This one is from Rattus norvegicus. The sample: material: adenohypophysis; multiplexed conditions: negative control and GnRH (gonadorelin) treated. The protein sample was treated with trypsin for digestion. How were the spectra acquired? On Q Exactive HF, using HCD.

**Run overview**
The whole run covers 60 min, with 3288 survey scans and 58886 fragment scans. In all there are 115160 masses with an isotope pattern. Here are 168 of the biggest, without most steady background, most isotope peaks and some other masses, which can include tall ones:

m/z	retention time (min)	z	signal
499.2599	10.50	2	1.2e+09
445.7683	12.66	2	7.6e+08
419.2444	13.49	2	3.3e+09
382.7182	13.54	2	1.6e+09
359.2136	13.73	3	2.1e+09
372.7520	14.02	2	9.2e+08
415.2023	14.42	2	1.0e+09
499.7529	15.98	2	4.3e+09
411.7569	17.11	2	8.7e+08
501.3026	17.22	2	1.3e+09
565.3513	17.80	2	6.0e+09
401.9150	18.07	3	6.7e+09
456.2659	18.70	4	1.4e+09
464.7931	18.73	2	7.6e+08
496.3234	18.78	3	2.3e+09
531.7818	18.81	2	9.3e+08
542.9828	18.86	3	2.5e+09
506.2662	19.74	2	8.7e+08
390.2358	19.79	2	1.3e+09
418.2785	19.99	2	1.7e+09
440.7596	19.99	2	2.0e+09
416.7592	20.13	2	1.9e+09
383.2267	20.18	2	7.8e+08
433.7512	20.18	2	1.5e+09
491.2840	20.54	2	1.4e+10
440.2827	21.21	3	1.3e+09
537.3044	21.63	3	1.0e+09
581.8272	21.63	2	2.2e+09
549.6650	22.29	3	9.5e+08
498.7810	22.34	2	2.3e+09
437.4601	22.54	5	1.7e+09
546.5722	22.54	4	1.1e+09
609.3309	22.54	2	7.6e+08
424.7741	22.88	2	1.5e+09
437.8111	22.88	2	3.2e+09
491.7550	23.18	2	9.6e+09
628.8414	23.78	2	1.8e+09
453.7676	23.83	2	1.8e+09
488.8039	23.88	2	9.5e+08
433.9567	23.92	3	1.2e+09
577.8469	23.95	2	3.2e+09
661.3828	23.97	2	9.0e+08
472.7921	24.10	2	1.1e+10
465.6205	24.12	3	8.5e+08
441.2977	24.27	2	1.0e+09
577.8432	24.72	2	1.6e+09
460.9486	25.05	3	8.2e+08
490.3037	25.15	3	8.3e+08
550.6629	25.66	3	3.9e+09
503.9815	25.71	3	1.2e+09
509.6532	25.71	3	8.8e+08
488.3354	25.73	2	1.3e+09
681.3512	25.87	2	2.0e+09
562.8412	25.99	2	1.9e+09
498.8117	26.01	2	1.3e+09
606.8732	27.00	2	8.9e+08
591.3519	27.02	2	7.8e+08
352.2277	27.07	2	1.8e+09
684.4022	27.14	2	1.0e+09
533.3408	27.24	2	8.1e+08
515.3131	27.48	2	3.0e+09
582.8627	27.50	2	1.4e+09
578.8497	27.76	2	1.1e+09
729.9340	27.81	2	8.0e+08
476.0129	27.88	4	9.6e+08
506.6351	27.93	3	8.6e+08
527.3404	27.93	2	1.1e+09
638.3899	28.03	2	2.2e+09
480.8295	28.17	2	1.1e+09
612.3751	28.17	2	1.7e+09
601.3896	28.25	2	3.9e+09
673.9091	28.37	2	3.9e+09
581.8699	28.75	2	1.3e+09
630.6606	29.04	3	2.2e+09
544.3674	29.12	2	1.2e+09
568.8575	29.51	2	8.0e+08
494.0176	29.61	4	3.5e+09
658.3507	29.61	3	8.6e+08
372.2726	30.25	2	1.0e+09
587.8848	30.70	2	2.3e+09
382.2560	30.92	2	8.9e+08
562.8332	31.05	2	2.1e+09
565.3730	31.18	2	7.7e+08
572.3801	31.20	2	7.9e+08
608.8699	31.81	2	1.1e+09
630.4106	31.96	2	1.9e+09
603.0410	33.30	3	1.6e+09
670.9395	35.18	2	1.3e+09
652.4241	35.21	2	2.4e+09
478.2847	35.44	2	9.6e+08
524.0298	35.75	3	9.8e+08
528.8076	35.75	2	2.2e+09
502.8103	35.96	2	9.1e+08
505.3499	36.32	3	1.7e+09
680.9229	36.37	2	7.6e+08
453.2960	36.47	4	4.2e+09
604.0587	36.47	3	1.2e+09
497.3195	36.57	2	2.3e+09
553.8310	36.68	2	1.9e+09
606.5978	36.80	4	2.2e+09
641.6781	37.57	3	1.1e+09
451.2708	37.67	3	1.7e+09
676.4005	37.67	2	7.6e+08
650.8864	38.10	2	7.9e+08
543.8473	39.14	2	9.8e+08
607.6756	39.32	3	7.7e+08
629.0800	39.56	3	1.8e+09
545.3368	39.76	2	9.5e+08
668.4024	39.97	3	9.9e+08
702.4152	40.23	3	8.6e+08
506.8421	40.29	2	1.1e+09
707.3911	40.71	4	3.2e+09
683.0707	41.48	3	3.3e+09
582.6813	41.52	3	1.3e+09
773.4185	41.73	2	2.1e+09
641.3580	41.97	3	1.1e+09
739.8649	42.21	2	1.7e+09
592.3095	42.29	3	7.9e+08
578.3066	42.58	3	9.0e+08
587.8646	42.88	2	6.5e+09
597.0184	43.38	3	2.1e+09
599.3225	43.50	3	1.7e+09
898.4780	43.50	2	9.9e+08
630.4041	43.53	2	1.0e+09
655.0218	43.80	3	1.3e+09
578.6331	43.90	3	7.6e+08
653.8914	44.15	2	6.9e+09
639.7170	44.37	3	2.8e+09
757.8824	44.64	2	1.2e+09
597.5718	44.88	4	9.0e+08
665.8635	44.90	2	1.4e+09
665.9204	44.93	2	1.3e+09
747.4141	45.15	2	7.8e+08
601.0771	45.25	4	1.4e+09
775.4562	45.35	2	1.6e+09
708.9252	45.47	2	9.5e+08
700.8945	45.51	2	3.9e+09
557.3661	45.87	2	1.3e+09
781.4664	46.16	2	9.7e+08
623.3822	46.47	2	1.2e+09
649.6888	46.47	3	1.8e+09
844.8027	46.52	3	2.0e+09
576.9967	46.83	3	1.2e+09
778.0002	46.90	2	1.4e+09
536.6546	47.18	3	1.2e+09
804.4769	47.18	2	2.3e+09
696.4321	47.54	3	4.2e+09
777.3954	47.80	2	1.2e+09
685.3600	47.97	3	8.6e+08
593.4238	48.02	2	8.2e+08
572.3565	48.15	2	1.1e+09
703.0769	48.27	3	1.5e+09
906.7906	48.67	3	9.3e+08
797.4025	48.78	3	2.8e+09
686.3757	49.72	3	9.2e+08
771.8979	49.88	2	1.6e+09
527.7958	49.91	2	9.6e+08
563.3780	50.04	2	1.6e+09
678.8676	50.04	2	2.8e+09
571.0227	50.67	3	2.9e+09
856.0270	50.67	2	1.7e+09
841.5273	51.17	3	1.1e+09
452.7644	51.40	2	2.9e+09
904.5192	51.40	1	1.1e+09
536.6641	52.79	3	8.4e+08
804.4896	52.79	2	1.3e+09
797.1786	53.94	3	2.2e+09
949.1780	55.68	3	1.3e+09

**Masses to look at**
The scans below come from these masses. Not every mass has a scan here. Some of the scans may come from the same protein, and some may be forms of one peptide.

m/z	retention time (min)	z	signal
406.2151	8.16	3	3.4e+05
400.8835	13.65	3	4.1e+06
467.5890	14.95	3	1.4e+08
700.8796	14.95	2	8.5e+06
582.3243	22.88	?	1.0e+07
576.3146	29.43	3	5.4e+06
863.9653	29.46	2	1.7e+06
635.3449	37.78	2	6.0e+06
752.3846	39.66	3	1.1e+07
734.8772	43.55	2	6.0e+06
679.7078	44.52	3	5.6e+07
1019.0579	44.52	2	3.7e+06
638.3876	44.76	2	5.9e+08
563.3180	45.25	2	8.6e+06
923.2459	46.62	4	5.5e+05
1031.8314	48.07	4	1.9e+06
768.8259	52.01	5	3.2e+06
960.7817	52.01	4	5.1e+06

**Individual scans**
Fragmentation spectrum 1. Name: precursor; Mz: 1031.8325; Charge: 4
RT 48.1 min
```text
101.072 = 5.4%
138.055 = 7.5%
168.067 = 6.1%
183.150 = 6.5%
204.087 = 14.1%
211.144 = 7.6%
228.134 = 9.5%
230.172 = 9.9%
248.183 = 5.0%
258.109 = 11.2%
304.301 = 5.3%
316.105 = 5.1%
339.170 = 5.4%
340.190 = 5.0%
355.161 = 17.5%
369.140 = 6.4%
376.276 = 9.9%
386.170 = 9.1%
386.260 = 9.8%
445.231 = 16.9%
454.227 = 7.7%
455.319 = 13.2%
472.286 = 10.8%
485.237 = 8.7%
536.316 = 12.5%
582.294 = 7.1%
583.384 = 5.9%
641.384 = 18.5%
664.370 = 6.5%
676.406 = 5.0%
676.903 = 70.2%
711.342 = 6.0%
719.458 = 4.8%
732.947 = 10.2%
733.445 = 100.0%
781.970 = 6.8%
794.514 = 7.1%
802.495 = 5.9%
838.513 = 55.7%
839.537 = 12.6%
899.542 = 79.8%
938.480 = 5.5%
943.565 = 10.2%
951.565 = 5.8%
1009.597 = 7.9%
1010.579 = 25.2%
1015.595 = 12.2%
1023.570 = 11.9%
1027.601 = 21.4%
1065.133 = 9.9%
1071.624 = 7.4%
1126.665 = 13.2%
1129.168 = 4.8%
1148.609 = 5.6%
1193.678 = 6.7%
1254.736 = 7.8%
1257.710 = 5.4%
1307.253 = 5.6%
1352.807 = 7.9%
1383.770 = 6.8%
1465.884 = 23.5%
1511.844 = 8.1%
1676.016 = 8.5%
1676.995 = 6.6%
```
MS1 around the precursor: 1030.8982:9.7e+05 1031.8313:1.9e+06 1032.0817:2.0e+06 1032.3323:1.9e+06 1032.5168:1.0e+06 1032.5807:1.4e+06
Matched peaks: 445.231 y4 | 802.495 y5 | 899.542 y6 | 1027.601 y7 | 1126.665 y8 | 1254.736 y9 | 1383.770 y10 | 1511.844 y11 | 943.565 b5 | 472.286 b5++ | 1071.624 b6 | 536.316 b6++ | 641.384 b8++ | 1352.807 b9 | 676.903 b9++ | 1465.884 b10 | 733.445 b10++ | 781.970 b11++ | 1676.016 b12 | 838.513 b12++ | 951.565 b14++ | 1015.595 b15++ | 1065.133 b16++ | 1129.168 b17++ | 1193.678 b18++ | 1257.710 b19++ | 1307.253 b20++ | 1009.597 y7-H2O | 1010.579 y7-NH3 | 183.150 internal-PL-CO | 211.144 internal-PL | 228.134 internal-QV | 258.109 internal-EQ | 340.190 internal-LPE | 355.161 internal-PEQ | 386.170 internal-QEQ | 455.319 internal-PK[TMT6plex] | 485.237 internal-EQVQ | 582.294 internal-PEQVQ | 664.370 internal-PLPEQV | 101.072 immonium Q | 230.172 intact tag
Ranked matches:
1. [TMT6plex]-K[TMT6plex]GSPDQPLALPLPEQVQEQVQEQVQPK[TMT6plex]PLES 99%
From: Apolipoprotein A-IV (Apoa4, P02651)

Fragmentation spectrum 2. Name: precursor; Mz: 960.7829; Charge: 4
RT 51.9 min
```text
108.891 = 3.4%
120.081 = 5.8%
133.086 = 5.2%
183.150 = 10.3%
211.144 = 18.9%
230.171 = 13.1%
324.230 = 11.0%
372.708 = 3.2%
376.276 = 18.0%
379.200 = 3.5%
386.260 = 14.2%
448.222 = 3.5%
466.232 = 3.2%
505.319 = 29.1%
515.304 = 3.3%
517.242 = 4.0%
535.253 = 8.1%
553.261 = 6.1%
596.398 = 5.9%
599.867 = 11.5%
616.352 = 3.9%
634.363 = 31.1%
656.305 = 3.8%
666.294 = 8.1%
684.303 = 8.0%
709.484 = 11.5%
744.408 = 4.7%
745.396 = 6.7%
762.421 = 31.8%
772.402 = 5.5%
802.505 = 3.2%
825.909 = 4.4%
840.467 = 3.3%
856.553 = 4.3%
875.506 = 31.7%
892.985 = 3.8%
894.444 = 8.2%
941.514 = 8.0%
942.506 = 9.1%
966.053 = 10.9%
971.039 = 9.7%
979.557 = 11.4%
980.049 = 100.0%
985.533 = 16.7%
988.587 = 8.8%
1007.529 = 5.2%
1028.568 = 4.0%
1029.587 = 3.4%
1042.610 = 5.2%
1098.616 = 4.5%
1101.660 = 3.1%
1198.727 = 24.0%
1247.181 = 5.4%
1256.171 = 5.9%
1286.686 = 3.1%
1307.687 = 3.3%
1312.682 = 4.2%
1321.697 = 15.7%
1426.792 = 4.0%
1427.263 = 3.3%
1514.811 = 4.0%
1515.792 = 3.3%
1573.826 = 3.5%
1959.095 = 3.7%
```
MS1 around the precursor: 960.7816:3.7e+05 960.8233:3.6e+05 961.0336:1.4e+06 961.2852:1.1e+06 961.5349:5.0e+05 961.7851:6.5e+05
Matched peaks: 376.276 y1 | 505.319 y2 | 634.363 y3 | 762.421 y4 | 875.506 y5 | 988.587 y6 | 1198.727 y8 | 599.867 y8++ | 892.985 y14++ | 941.514 y15++ | 386.260 b2 | 596.398 b4 | 709.484 b5 | 856.553 b6 | 1042.610 b8 | 1514.811 b12 | 1959.095 b14 | 980.049 b14++ | 1028.568 b15++ | 1256.171 b20++ | 1321.697 b21++ | 616.352 y3-H2O | 744.408 y4-H2O | 745.396 y4-NH3 | 372.708 y4-H2O++ | 1573.826 y12-NH3 | 971.039 b14-H2O++ | 1247.181 b20-H2O++ | 1312.682 b21-H2O++ | 183.150 internal-PI-CO | 211.144 internal-PI | 324.230 internal-PII | 379.200 internal-PPPS | 466.232 internal-PPPSS | 553.261 internal-PPPSSS | 120.081 immonium F | 230.171 intact tag
Ranked matches:
1. [TMT6plex]-GVPIIFADELDDSK[TMT6plex]PPPSSSMPLILQEEK[TMT6plex] 99%
From: Dystroglycan 1 (Dag1, F1M8K0)

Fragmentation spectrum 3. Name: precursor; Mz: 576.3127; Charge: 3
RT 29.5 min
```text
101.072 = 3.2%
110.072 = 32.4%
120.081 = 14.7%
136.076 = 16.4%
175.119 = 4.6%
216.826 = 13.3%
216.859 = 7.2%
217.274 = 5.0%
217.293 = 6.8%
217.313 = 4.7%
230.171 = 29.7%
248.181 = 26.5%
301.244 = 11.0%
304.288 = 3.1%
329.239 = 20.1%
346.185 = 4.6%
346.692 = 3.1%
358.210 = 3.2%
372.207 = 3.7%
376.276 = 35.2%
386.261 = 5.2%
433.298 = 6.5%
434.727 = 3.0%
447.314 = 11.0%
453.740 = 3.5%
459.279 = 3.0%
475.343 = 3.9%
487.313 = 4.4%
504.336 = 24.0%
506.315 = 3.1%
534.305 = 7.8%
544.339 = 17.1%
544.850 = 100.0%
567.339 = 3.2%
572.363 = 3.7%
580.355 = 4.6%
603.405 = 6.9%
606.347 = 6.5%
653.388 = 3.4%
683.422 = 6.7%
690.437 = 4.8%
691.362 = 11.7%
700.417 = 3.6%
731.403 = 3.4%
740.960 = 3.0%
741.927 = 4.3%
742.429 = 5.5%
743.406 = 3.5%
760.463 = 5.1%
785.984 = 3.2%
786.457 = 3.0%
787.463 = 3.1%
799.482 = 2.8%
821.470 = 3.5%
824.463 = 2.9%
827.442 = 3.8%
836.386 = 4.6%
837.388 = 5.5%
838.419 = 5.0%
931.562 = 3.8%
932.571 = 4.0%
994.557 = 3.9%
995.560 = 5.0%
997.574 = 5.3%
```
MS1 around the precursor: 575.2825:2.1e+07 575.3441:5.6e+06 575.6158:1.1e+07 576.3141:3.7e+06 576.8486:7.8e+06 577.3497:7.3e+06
Matched peaks: 376.276 y1 | 504.336 y2 | 603.405 y3 | 329.239 b1 | 691.362 b4 | 487.313 y2-NH3 | 700.417 y4-NH3 | 301.244 a1 | 101.072 immonium Q | 120.081 immonium F | 230.171 intact tag
Ranked matches:
1. [TMT6plex]-VSQM[Oxidation]FGDNVQK[TMT6plex] 99%
From: Apolipoprotein A-IV (Apoa4, P02651)

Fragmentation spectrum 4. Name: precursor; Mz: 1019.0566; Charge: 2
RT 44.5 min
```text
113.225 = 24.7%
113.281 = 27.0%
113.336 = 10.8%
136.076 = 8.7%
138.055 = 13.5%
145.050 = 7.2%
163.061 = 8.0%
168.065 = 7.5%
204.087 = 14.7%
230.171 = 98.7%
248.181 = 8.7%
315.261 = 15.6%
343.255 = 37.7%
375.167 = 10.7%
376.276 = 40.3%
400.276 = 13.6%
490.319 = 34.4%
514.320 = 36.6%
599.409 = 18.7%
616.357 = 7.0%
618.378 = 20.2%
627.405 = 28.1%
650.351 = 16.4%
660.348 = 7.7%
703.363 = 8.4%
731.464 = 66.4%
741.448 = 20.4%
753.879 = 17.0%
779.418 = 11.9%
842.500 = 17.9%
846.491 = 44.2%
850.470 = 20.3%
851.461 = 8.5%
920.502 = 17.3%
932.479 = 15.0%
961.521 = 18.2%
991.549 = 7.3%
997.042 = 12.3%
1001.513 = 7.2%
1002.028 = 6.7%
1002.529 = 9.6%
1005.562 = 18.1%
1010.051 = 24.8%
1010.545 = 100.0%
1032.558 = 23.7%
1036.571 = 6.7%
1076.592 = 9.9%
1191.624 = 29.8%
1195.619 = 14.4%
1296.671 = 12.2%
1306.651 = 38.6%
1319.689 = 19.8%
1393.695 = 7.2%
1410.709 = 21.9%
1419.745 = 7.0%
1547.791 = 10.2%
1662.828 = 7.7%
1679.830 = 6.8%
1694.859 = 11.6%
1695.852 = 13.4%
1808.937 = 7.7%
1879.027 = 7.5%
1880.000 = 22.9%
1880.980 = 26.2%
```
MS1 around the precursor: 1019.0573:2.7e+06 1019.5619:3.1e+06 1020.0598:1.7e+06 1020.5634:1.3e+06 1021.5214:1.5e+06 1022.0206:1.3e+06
Matched peaks: 376.276 y1 | 490.319 y2 | 618.378 y3 | 731.464 y4 | 846.491 y5 | 961.521 y6 | 1032.558 y7 | 1195.619 y8 | 1296.671 y9 | 1410.709 y10 | 1694.859 y13 | 343.255 b1 | 400.276 b2 | 514.320 b3 | 627.405 b4 | 741.448 b5 | 842.500 b6 | 1005.562 b7 | 1076.592 b8 | 1191.624 b9 | 1306.651 b10 | 1419.745 b11 | 1547.791 b12 | 1393.695 y10-NH3 | 315.261 a1 | 599.409 a4 | 1010.051 precursor-H2O++ | 1010.545 precursor-NH3++ | 136.076 immonium Y | 230.171 intact tag | 1695.852 y13 isotope
Ranked matches:
1. [TMT6plex]-LGNINTYADDLQNK[TMT6plex] 99%
From: Apolipoprotein A-IV (Apoa4, P02651)

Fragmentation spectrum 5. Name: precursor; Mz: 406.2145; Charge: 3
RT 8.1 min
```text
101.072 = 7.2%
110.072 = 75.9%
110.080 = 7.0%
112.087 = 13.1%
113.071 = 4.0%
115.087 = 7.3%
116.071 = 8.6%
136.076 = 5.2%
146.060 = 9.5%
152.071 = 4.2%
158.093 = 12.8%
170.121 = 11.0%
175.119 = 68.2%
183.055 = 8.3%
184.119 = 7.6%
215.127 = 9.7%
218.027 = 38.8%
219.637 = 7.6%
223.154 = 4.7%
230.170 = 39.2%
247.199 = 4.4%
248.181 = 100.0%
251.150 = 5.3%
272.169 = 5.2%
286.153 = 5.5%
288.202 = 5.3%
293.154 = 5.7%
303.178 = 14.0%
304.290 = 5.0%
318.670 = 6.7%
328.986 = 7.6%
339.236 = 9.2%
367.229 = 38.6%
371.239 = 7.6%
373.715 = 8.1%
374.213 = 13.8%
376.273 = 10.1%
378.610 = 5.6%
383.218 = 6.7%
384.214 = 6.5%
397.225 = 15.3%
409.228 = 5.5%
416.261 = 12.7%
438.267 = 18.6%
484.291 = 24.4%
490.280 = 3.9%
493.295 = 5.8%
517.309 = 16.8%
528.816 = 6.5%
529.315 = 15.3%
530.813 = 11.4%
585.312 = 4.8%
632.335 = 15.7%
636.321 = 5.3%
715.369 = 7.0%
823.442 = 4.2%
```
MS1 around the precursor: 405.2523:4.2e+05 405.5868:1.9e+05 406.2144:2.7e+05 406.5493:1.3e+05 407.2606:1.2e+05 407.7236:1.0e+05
Matched peaks: 175.119 y1 | 303.178 y2 | 416.261 y3 | 517.309 y4 | 632.335 y5 | 367.229 b1 | 184.119 b1++ | 438.267 b2 | 219.637 b2++ | 293.154 b3++ | 158.093 y1-NH3 | 286.153 y2-NH3 | 339.236 a1 | 101.072 immonium Q | 110.072 immonium H | 112.087 immonium R-NH3 | 230.170 intact tag
Ranked matches:
1. [TMT6plex]-HAM[Oxidation]DTLQR 99%
From: Metastasis-associated gene family, member 2 (Mta2, B2GV01)

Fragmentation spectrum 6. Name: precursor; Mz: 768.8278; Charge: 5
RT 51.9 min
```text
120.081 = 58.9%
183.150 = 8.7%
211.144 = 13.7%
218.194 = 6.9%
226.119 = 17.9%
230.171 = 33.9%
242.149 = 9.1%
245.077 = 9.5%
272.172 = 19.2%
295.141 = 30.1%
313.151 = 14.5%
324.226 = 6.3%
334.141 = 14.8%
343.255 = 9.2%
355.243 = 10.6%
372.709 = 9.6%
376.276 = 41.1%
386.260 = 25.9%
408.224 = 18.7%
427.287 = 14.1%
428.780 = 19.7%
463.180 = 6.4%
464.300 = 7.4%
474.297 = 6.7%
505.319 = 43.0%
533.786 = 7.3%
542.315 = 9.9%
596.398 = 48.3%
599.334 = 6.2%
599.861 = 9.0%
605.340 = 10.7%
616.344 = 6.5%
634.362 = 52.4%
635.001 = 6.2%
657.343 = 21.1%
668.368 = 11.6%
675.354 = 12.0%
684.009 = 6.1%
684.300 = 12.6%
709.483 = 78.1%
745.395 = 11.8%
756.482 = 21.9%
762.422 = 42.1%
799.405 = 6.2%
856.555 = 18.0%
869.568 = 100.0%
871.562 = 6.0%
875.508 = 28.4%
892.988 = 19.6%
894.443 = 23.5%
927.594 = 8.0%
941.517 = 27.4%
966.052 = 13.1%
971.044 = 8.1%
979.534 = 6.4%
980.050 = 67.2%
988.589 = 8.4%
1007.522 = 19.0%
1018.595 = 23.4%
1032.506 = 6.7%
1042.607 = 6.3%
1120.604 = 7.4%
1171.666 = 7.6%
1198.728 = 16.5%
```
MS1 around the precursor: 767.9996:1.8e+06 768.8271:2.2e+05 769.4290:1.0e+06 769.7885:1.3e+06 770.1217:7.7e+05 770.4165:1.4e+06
The same neutral mass as scan 2, at another charge and at about the same time. Shared peaks include that scan's y3, y4, y5, y6, y8, y8++, y14++ and y15++.
Matched peaks: 376.276 y1 | 505.319 y2 | 634.362 y3 | 762.422 y4 | 875.508 y5 | 988.589 y6 | 1198.728 y8 | 599.861 y8++ | 892.988 y14++ | 941.517 y15++ | 386.260 b2 | 596.398 b4 | 709.483 b5 | 856.555 b6 | 927.594 b7 | 1042.607 b8 | 1171.666 b9 | 980.050 b14++ | 745.395 y4-NH3 | 372.709 y4-H2O++ | 971.044 b14-H2O++ | 183.150 internal-PI-CO | 211.144 internal-PI | 242.149 internal-LQ | 245.077 internal-DE | 324.226 internal-PII | 334.141 internal-FAD | 463.180 internal-FADE | 675.354 internal-DDSK[TMT6plex] | 120.081 immonium F | 230.171 intact tag
Ranked matches:
1. [TMT6plex]-GVPIIFADELDDSK[TMT6plex]PPPSSSMPLILQEEK[TMT6plex] 99%
From: Dystroglycan 1 (Dag1, F1M8K0)

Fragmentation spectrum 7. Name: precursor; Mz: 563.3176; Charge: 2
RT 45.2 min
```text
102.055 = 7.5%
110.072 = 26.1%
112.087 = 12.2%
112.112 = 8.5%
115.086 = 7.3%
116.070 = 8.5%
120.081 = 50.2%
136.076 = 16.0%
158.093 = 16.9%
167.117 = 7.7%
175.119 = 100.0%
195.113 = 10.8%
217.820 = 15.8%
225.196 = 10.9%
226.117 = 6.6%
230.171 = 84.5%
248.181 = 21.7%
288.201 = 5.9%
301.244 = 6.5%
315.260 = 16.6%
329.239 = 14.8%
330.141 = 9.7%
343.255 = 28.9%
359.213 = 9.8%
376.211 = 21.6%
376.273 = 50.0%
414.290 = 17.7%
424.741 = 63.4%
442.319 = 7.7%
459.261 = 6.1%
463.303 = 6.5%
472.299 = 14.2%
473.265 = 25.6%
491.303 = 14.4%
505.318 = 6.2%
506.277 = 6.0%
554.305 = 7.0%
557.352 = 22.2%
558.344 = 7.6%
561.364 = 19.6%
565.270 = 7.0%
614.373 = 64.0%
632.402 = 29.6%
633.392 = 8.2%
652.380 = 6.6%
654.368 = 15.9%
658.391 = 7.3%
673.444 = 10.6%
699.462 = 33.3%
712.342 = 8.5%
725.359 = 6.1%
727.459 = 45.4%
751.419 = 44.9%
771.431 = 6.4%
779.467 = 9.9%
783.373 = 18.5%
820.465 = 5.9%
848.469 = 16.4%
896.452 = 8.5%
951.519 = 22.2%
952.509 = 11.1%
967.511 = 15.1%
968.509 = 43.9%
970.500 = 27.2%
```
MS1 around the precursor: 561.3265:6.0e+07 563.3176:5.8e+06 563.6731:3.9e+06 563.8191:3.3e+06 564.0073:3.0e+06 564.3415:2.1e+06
Matched peaks: 175.119 y1 | 565.270 y5 | 712.342 y6 | 783.373 y7 | 343.255 b1 | 414.290 b2 | 561.364 b3 | 632.402 b4 | 779.467 b5 | 951.519 b7 | 158.093 y1-NH3 | 330.141 y3-NH3 | 315.260 a1 | 554.305 precursor-H2O++ | 112.087 immonium R-NH3 | 120.081 immonium F | 230.171 intact tag
Ranked matches:
1. [TMT6plex]-LAFAFGDR 99%
From: Dystroglycan 1 (Dag1, F1M8K0)

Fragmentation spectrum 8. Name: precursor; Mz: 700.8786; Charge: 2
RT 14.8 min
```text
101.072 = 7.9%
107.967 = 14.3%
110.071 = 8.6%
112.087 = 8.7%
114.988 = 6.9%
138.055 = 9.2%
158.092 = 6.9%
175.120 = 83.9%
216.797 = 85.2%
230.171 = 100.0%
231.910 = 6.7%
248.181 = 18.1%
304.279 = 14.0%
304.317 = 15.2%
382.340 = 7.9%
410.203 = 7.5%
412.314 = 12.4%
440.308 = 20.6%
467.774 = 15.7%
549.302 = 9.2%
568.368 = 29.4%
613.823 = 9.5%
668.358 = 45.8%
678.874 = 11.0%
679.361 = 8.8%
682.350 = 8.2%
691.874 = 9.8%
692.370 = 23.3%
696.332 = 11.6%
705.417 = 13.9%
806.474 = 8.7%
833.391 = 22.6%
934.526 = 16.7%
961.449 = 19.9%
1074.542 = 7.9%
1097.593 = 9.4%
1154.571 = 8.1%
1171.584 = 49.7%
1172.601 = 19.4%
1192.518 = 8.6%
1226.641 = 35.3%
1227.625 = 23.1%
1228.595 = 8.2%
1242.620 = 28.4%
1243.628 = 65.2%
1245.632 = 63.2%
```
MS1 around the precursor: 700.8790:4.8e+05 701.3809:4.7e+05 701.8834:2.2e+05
Matched peaks: 175.120 y1 | 696.332 y5 | 833.391 y6 | 961.449 y7 | 1074.542 y8 | 440.308 b2 | 568.368 b3 | 806.474 b5 | 934.526 b6 | 467.774 b6++ | 1097.593 b7 | 549.302 b7++ | 1226.641 b8 | 613.823 b8++ | 158.092 y1-NH3 | 412.314 a2 | 691.874 precursor-H2O++ | 692.370 precursor-NH3++ | 101.072 immonium Q | 110.071 immonium H | 112.087 immonium R-NH3 | 230.171 intact tag
Ranked matches:
1. [TMT6plex]-PLQHTQYER 99%
From: Dolichyl-diphosphooligosaccharide--protein glycosyltransferase 48 kDa subunit (Ddost, Q641Y0)

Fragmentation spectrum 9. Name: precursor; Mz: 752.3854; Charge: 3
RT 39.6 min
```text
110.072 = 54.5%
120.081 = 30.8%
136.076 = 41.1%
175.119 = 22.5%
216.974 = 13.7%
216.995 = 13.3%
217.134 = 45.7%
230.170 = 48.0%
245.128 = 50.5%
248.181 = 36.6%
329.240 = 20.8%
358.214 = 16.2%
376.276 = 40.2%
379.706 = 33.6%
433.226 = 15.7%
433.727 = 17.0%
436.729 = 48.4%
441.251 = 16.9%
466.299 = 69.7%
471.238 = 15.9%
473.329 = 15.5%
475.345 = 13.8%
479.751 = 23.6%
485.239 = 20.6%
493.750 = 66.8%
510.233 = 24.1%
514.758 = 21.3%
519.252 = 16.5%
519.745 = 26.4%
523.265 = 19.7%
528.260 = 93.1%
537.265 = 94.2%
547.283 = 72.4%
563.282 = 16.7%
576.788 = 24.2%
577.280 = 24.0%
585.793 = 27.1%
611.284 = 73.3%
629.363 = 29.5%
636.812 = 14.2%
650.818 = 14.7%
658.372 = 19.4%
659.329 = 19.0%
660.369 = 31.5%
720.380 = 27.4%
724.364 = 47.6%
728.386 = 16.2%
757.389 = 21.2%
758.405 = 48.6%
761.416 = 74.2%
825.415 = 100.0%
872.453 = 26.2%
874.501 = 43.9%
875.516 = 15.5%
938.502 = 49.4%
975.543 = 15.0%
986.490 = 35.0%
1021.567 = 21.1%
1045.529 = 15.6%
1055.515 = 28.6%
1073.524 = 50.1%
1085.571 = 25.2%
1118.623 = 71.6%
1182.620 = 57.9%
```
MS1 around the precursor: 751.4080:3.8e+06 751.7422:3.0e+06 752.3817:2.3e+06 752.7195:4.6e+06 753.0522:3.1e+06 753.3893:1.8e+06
Matched peaks: 175.119 y1 | 510.233 y4 | 611.284 y5 | 724.364 y6 | 825.415 y7 | 938.502 y8 | 1085.571 y9 | 1182.620 y10 | 329.240 b1 | 466.299 b2 | 629.363 b3 | 758.405 b4 | 379.706 b4++ | 872.453 b5 | 436.729 b5++ | 986.490 b6 | 493.750 b6++ | 1073.524 b7 | 537.265 b7++ | 585.793 b8++ | 659.329 b9++ | 547.283 y5-CH4SO | 660.369 y6-CH4SO | 761.416 y7-CH4SO | 874.501 y8-CH4SO | 1021.567 y9-CH4SO | 1118.623 y10-CH4SO | 485.239 b6-NH3++ | 1055.515 b7-H2O | 528.260 b7-H2O++ | 576.788 b8-H2O++ | 577.280 b8-NH3++ | 650.818 b9-NH3++ | 757.389 b11-H2O++ | 1045.529 a7 | 217.134 internal-PF-CO | 245.128 internal-PF | 358.214 internal-PFL | 110.072 immonium H | 120.081 immonium F | 136.076 immonium Y | 230.170 intact tag
Ranked matches:
1. [TMT6plex]-VHYENNSPFLTITSM[Oxidation]TR 99%
From: Dolichyl-diphosphooligosaccharide--protein glycosyltransferase subunit 1 (Rpn1, P07153)

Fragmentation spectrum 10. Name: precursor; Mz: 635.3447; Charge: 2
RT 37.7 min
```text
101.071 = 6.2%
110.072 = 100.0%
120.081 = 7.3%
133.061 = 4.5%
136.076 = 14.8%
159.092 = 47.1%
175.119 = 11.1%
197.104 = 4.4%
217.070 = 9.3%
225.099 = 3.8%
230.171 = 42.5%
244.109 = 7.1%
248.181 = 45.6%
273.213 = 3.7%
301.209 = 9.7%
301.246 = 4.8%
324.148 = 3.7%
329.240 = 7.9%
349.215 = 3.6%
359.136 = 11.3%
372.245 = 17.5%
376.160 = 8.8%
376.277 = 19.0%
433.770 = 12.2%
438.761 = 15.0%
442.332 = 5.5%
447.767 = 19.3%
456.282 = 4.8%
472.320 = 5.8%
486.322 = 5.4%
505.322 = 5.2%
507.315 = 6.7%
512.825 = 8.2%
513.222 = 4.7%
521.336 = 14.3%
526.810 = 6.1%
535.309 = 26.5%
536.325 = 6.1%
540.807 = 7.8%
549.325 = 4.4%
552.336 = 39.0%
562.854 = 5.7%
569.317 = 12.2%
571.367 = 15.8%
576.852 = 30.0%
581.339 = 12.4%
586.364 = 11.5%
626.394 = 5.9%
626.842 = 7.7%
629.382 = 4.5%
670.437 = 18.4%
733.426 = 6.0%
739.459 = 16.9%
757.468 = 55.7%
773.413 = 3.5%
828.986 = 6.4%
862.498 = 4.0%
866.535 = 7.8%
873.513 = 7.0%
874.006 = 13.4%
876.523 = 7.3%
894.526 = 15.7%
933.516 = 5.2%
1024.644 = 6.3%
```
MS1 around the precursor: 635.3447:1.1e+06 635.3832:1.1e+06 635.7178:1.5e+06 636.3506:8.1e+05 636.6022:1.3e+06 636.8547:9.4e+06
Matched peaks: 133.061 y1 | 376.160 y3 | 513.222 y4 | 329.240 b1 | 571.367 b3 | 670.437 b4 | 757.468 b5 | 894.526 b6 | 447.767 b6++ | 540.807 b7++ | 569.317 b8++ | 359.136 y3-NH3 | 739.459 b5-H2O | 876.523 b6-H2O | 438.761 b6-H2O++ | 301.246 a1 | 866.535 a6 | 197.104 internal-SH-CO | 225.099 internal-SH | 244.109 internal-WG | 324.148 internal-HW | 110.072 immonium H | 159.092 immonium W | 230.171 intact tag
Ranked matches:
1. [TMT6plex]-VIEVSHWGN 99%
From: Dolichyl-diphosphooligosaccharide--protein glycosyltransferase subunit 1 (Rpn1, P07153)

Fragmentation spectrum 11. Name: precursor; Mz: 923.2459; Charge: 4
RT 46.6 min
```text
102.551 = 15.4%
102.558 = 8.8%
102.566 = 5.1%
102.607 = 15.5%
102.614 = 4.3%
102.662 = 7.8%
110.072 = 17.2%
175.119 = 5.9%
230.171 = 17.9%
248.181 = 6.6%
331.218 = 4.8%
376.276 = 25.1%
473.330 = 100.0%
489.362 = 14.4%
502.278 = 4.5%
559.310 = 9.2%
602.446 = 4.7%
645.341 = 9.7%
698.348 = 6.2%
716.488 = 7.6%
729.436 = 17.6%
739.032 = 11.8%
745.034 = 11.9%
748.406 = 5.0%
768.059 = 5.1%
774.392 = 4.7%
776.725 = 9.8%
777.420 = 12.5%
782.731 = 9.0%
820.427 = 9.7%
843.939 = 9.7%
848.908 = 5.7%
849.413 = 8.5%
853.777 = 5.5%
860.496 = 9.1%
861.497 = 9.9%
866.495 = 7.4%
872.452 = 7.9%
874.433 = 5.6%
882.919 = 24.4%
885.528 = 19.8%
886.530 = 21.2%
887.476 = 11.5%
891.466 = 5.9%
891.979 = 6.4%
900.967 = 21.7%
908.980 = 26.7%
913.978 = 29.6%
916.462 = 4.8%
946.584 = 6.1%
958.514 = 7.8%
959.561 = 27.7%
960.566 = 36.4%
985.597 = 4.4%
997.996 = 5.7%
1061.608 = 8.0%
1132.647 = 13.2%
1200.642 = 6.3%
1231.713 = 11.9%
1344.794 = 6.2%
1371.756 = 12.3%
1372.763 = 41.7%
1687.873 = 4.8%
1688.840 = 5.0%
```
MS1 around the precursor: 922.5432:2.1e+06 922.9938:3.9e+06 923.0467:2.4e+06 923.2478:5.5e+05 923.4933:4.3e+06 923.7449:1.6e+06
Matched peaks: 376.276 y1 | 489.362 y2 | 602.446 y3 | 716.488 y4 | 946.584 y6 | 1061.608 y7 | 1132.647 y8 | 1231.713 y9 | 1344.794 y10 | 331.218 b1 | 729.436 b5 | 866.495 b6 | 502.278 b7++ | 698.348 b10++ | 848.908 b13++ | 997.996 b16++ | 745.034 b18+++ | 782.731 b19+++ | 820.427 b20+++ | 473.330 a3 | 110.072 immonium H | 230.171 intact tag | 849.413 b13++ isotope
Ranked matches:
1. [TMT6plex]-TAVIDHHNYDVSDLGQHTLIVADTENLLK[TMT6plex] 99%
From: Dolichyl-diphosphooligosaccharide--protein glycosyltransferase 48 kDa subunit (Ddost, Q641Y0)
Probably co-isolated: [TMT6plex]-SLETSLVPLSDPK[TMT6plex] (2+, m/z 922.55): 860.496 b6 | 885.528 y6 | 959.561 b7 | 1371.756 b11

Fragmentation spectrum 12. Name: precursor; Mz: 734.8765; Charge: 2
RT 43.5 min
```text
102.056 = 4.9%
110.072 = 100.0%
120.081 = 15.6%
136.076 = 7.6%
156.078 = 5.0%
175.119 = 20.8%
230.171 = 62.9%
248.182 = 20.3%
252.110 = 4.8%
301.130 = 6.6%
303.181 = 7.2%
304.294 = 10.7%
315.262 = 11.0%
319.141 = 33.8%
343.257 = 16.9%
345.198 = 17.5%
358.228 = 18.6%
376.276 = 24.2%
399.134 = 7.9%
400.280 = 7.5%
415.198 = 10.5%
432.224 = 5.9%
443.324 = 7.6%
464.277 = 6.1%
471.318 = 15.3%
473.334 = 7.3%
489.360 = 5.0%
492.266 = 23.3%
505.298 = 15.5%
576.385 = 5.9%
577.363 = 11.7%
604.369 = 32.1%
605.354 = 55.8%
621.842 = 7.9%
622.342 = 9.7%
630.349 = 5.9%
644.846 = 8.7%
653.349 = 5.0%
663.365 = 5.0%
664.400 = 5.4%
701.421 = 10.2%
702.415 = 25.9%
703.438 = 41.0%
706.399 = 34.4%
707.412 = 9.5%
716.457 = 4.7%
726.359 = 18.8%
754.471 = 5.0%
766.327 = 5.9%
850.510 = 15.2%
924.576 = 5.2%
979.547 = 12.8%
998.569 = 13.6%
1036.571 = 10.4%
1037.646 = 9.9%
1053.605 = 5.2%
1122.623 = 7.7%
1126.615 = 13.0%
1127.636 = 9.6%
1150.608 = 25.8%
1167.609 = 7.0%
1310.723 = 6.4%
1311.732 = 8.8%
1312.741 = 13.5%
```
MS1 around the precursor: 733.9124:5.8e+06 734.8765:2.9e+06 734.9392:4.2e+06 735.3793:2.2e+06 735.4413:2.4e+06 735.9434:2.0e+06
Matched peaks: 319.141 y2 | 766.327 y6 | 358.228 b1 | 505.298 b2 | 604.369 b3 | 703.438 b4 | 850.510 b5 | 979.547 b6 | 1036.571 b7 | 1150.608 b8 | 301.130 y2-H2O | 1122.623 a8 | 726.359 precursor-NH3++ | 102.056 immonium E | 110.072 immonium H | 120.081 immonium F | 136.076 immonium Y | 230.171 intact tag
Ranked matches:
1. [TMT6plex]-QFVVFEGNHY 99%
From: Dolichyl-diphosphooligosaccharide--protein glycosyltransferase subunit 1 (Rpn1, P07153)

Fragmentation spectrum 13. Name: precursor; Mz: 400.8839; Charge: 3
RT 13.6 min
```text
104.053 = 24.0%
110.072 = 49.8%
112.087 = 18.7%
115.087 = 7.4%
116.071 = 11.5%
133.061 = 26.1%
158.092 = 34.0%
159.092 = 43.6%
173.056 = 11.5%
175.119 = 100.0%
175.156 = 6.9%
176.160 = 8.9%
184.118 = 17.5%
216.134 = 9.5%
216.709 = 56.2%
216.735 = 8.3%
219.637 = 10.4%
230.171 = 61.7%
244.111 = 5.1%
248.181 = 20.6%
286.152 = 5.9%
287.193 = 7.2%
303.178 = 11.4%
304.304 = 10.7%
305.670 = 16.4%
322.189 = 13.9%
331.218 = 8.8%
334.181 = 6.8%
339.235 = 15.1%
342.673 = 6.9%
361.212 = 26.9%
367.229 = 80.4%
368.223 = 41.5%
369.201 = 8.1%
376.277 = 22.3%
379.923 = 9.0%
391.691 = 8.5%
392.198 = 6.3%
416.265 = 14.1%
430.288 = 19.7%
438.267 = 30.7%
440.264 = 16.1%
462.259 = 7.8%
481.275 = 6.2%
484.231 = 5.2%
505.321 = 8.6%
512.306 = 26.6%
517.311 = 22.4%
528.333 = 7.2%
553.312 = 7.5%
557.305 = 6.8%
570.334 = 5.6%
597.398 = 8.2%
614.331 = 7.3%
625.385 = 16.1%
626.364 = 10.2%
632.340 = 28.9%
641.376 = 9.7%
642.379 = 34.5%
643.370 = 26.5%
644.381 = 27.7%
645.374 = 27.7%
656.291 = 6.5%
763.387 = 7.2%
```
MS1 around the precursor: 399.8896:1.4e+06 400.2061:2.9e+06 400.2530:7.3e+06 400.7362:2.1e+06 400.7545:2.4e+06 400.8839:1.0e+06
Against scan 5, this peptide measures about 15.99 Da lighter. The peaks in common include scan 5's b1++, b2, b2++, y1, y2, y3, y4 and y5.
Matched peaks: 175.119 y1 | 303.178 y2 | 416.265 y3 | 517.311 y4 | 632.340 y5 | 367.229 b1 | 184.118 b1++ | 438.267 b2 | 219.637 b2++ | 342.673 b4++ | 158.092 y1-NH3 | 286.152 y2-NH3 | 614.331 y5-H2O | 339.235 a1 | 104.053 immonium M | 110.072 immonium H | 112.087 immonium R-NH3 | 230.171 intact tag
Ranked matches:
1. [TMT6plex]-HAMDTLQR 99%
From: Metastasis-associated gene family, member 2 (Mta2, B2GV01)

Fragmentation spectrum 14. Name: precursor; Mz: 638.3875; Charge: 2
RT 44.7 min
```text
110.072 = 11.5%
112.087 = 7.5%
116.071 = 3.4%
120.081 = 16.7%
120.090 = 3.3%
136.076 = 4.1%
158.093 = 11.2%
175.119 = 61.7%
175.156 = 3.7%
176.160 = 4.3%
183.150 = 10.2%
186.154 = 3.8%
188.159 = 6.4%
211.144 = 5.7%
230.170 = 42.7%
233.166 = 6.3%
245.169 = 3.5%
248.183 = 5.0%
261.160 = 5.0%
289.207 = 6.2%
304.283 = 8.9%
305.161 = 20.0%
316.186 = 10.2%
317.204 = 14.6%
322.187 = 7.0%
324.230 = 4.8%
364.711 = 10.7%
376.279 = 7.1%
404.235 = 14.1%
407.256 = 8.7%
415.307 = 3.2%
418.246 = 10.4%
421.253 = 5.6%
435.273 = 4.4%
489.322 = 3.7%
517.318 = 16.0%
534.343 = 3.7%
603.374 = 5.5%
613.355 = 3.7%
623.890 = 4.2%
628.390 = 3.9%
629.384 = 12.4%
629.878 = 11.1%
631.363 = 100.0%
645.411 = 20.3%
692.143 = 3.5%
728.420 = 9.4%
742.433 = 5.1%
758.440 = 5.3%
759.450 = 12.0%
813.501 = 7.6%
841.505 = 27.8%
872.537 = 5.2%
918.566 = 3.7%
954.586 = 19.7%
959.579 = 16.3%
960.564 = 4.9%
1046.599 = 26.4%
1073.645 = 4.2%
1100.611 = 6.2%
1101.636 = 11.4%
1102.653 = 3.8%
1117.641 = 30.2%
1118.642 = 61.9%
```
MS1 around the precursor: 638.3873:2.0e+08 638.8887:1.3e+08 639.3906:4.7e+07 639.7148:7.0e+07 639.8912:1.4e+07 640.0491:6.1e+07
Matched peaks: 175.119 y1 | 322.187 y2 | 435.273 y3 | 645.411 y5 | 759.450 y6 | 872.537 y7 | 959.579 y8 | 317.204 b1 | 404.235 b2 | 517.318 b3 | 631.363 b4 | 728.420 b5 | 841.505 b6 | 954.586 b7 | 1101.636 b8 | 158.093 y1-NH3 | 305.161 y2-NH3 | 418.246 y3-NH3 | 628.390 y5-NH3 | 742.433 y6-NH3 | 613.355 b4-H2O | 289.207 a1 | 489.322 a3 | 813.501 a6 | 629.384 precursor-H2O++ | 629.878 precursor-NH3++ | 183.150 internal-PI-CO | 211.144 internal-PI | 233.166 internal-LF-CO | 261.160 internal-LF | 324.230 internal-PIL | 112.087 immonium R-NH3 | 120.081 immonium F | 230.170 intact tag
Ranked matches:
1. [TMT6plex]-SSLNPILFR 99%
From: Dolichyl-diphosphooligosaccharide--protein glycosyltransferase 48 kDa subunit (Ddost, Q641Y0)

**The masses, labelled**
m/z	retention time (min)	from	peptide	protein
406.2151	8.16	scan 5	[TMT6plex]-HAM[Oxidation]DTLQR	Mta2
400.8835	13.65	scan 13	[TMT6plex]-HAMDTLQR	Mta2
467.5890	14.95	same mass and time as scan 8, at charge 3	[TMT6plex]-PLQHTQYER	Ddost
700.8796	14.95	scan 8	[TMT6plex]-PLQHTQYER	Ddost
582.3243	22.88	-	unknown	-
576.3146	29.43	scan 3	[TMT6plex]-VSQM[Oxidation]FGDNVQK[TMT6plex]	Apoa4
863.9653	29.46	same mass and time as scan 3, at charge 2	[TMT6plex]-VSQM[Oxidation]FGDNVQK[TMT6plex]	Apoa4
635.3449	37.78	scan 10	[TMT6plex]-VIEVSHWGN	Rpn1
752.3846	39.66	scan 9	[TMT6plex]-VHYENNSPFLTITSM[Oxidation]TR	Rpn1
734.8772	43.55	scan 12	[TMT6plex]-QFVVFEGNHY	Rpn1
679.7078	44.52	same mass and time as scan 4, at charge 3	[TMT6plex]-LGNINTYADDLQNK[TMT6plex]	Apoa4
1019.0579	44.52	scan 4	[TMT6plex]-LGNINTYADDLQNK[TMT6plex]	Apoa4
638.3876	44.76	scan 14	[TMT6plex]-SSLNPILFR	Ddost
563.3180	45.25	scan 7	[TMT6plex]-LAFAFGDR	Dag1
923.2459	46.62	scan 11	[TMT6plex]-TAVIDHHNYDVSDLGQHTLIVADTENLLK[TMT6plex]	Ddost
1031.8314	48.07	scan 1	[TMT6plex]-K[TMT6plex]GSPDQPLALPLPEQVQEQVQEQVQPK[TMT6plex]PLES	Apoa4
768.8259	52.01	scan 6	[TMT6plex]-GVPIIFADELDDSK[TMT6plex]PPPSSSMPLILQEEK[TMT6plex]	Dag1
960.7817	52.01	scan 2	[TMT6plex]-GVPIIFADELDDSK[TMT6plex]PPPSSSMPLILQEEK[TMT6plex]	Dag1

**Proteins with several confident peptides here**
- Scans 1, 3 and 4: 3 peptides of Apolipoprotein A-IV (Apoa4, P02651). These scans cover residues 66-79, 120-130 and 361-391 of its 391 residues.
- Scans 2, 6 and 7: 2 peptides of Dystroglycan 1 (Dag1, F1M8K0). These scans cover residues 631-638 and 793-821 of its 893 residues.
- Scans 8, 11 and 14: 3 peptides of Dolichyl-diphosphooligosaccharide--protein glycosyltransferase 48 kDa subunit (Ddost, Q641Y0). These scans cover residues 139-167, 175-183 and 397-405 of its 441 residues.
- Scans 9, 10 and 12: 3 peptides of Dolichyl-diphosphooligosaccharide--protein glycosyltransferase subunit 1 (Rpn1, P07153). These scans cover residues 150-159 and 214-239 of its 605 residues.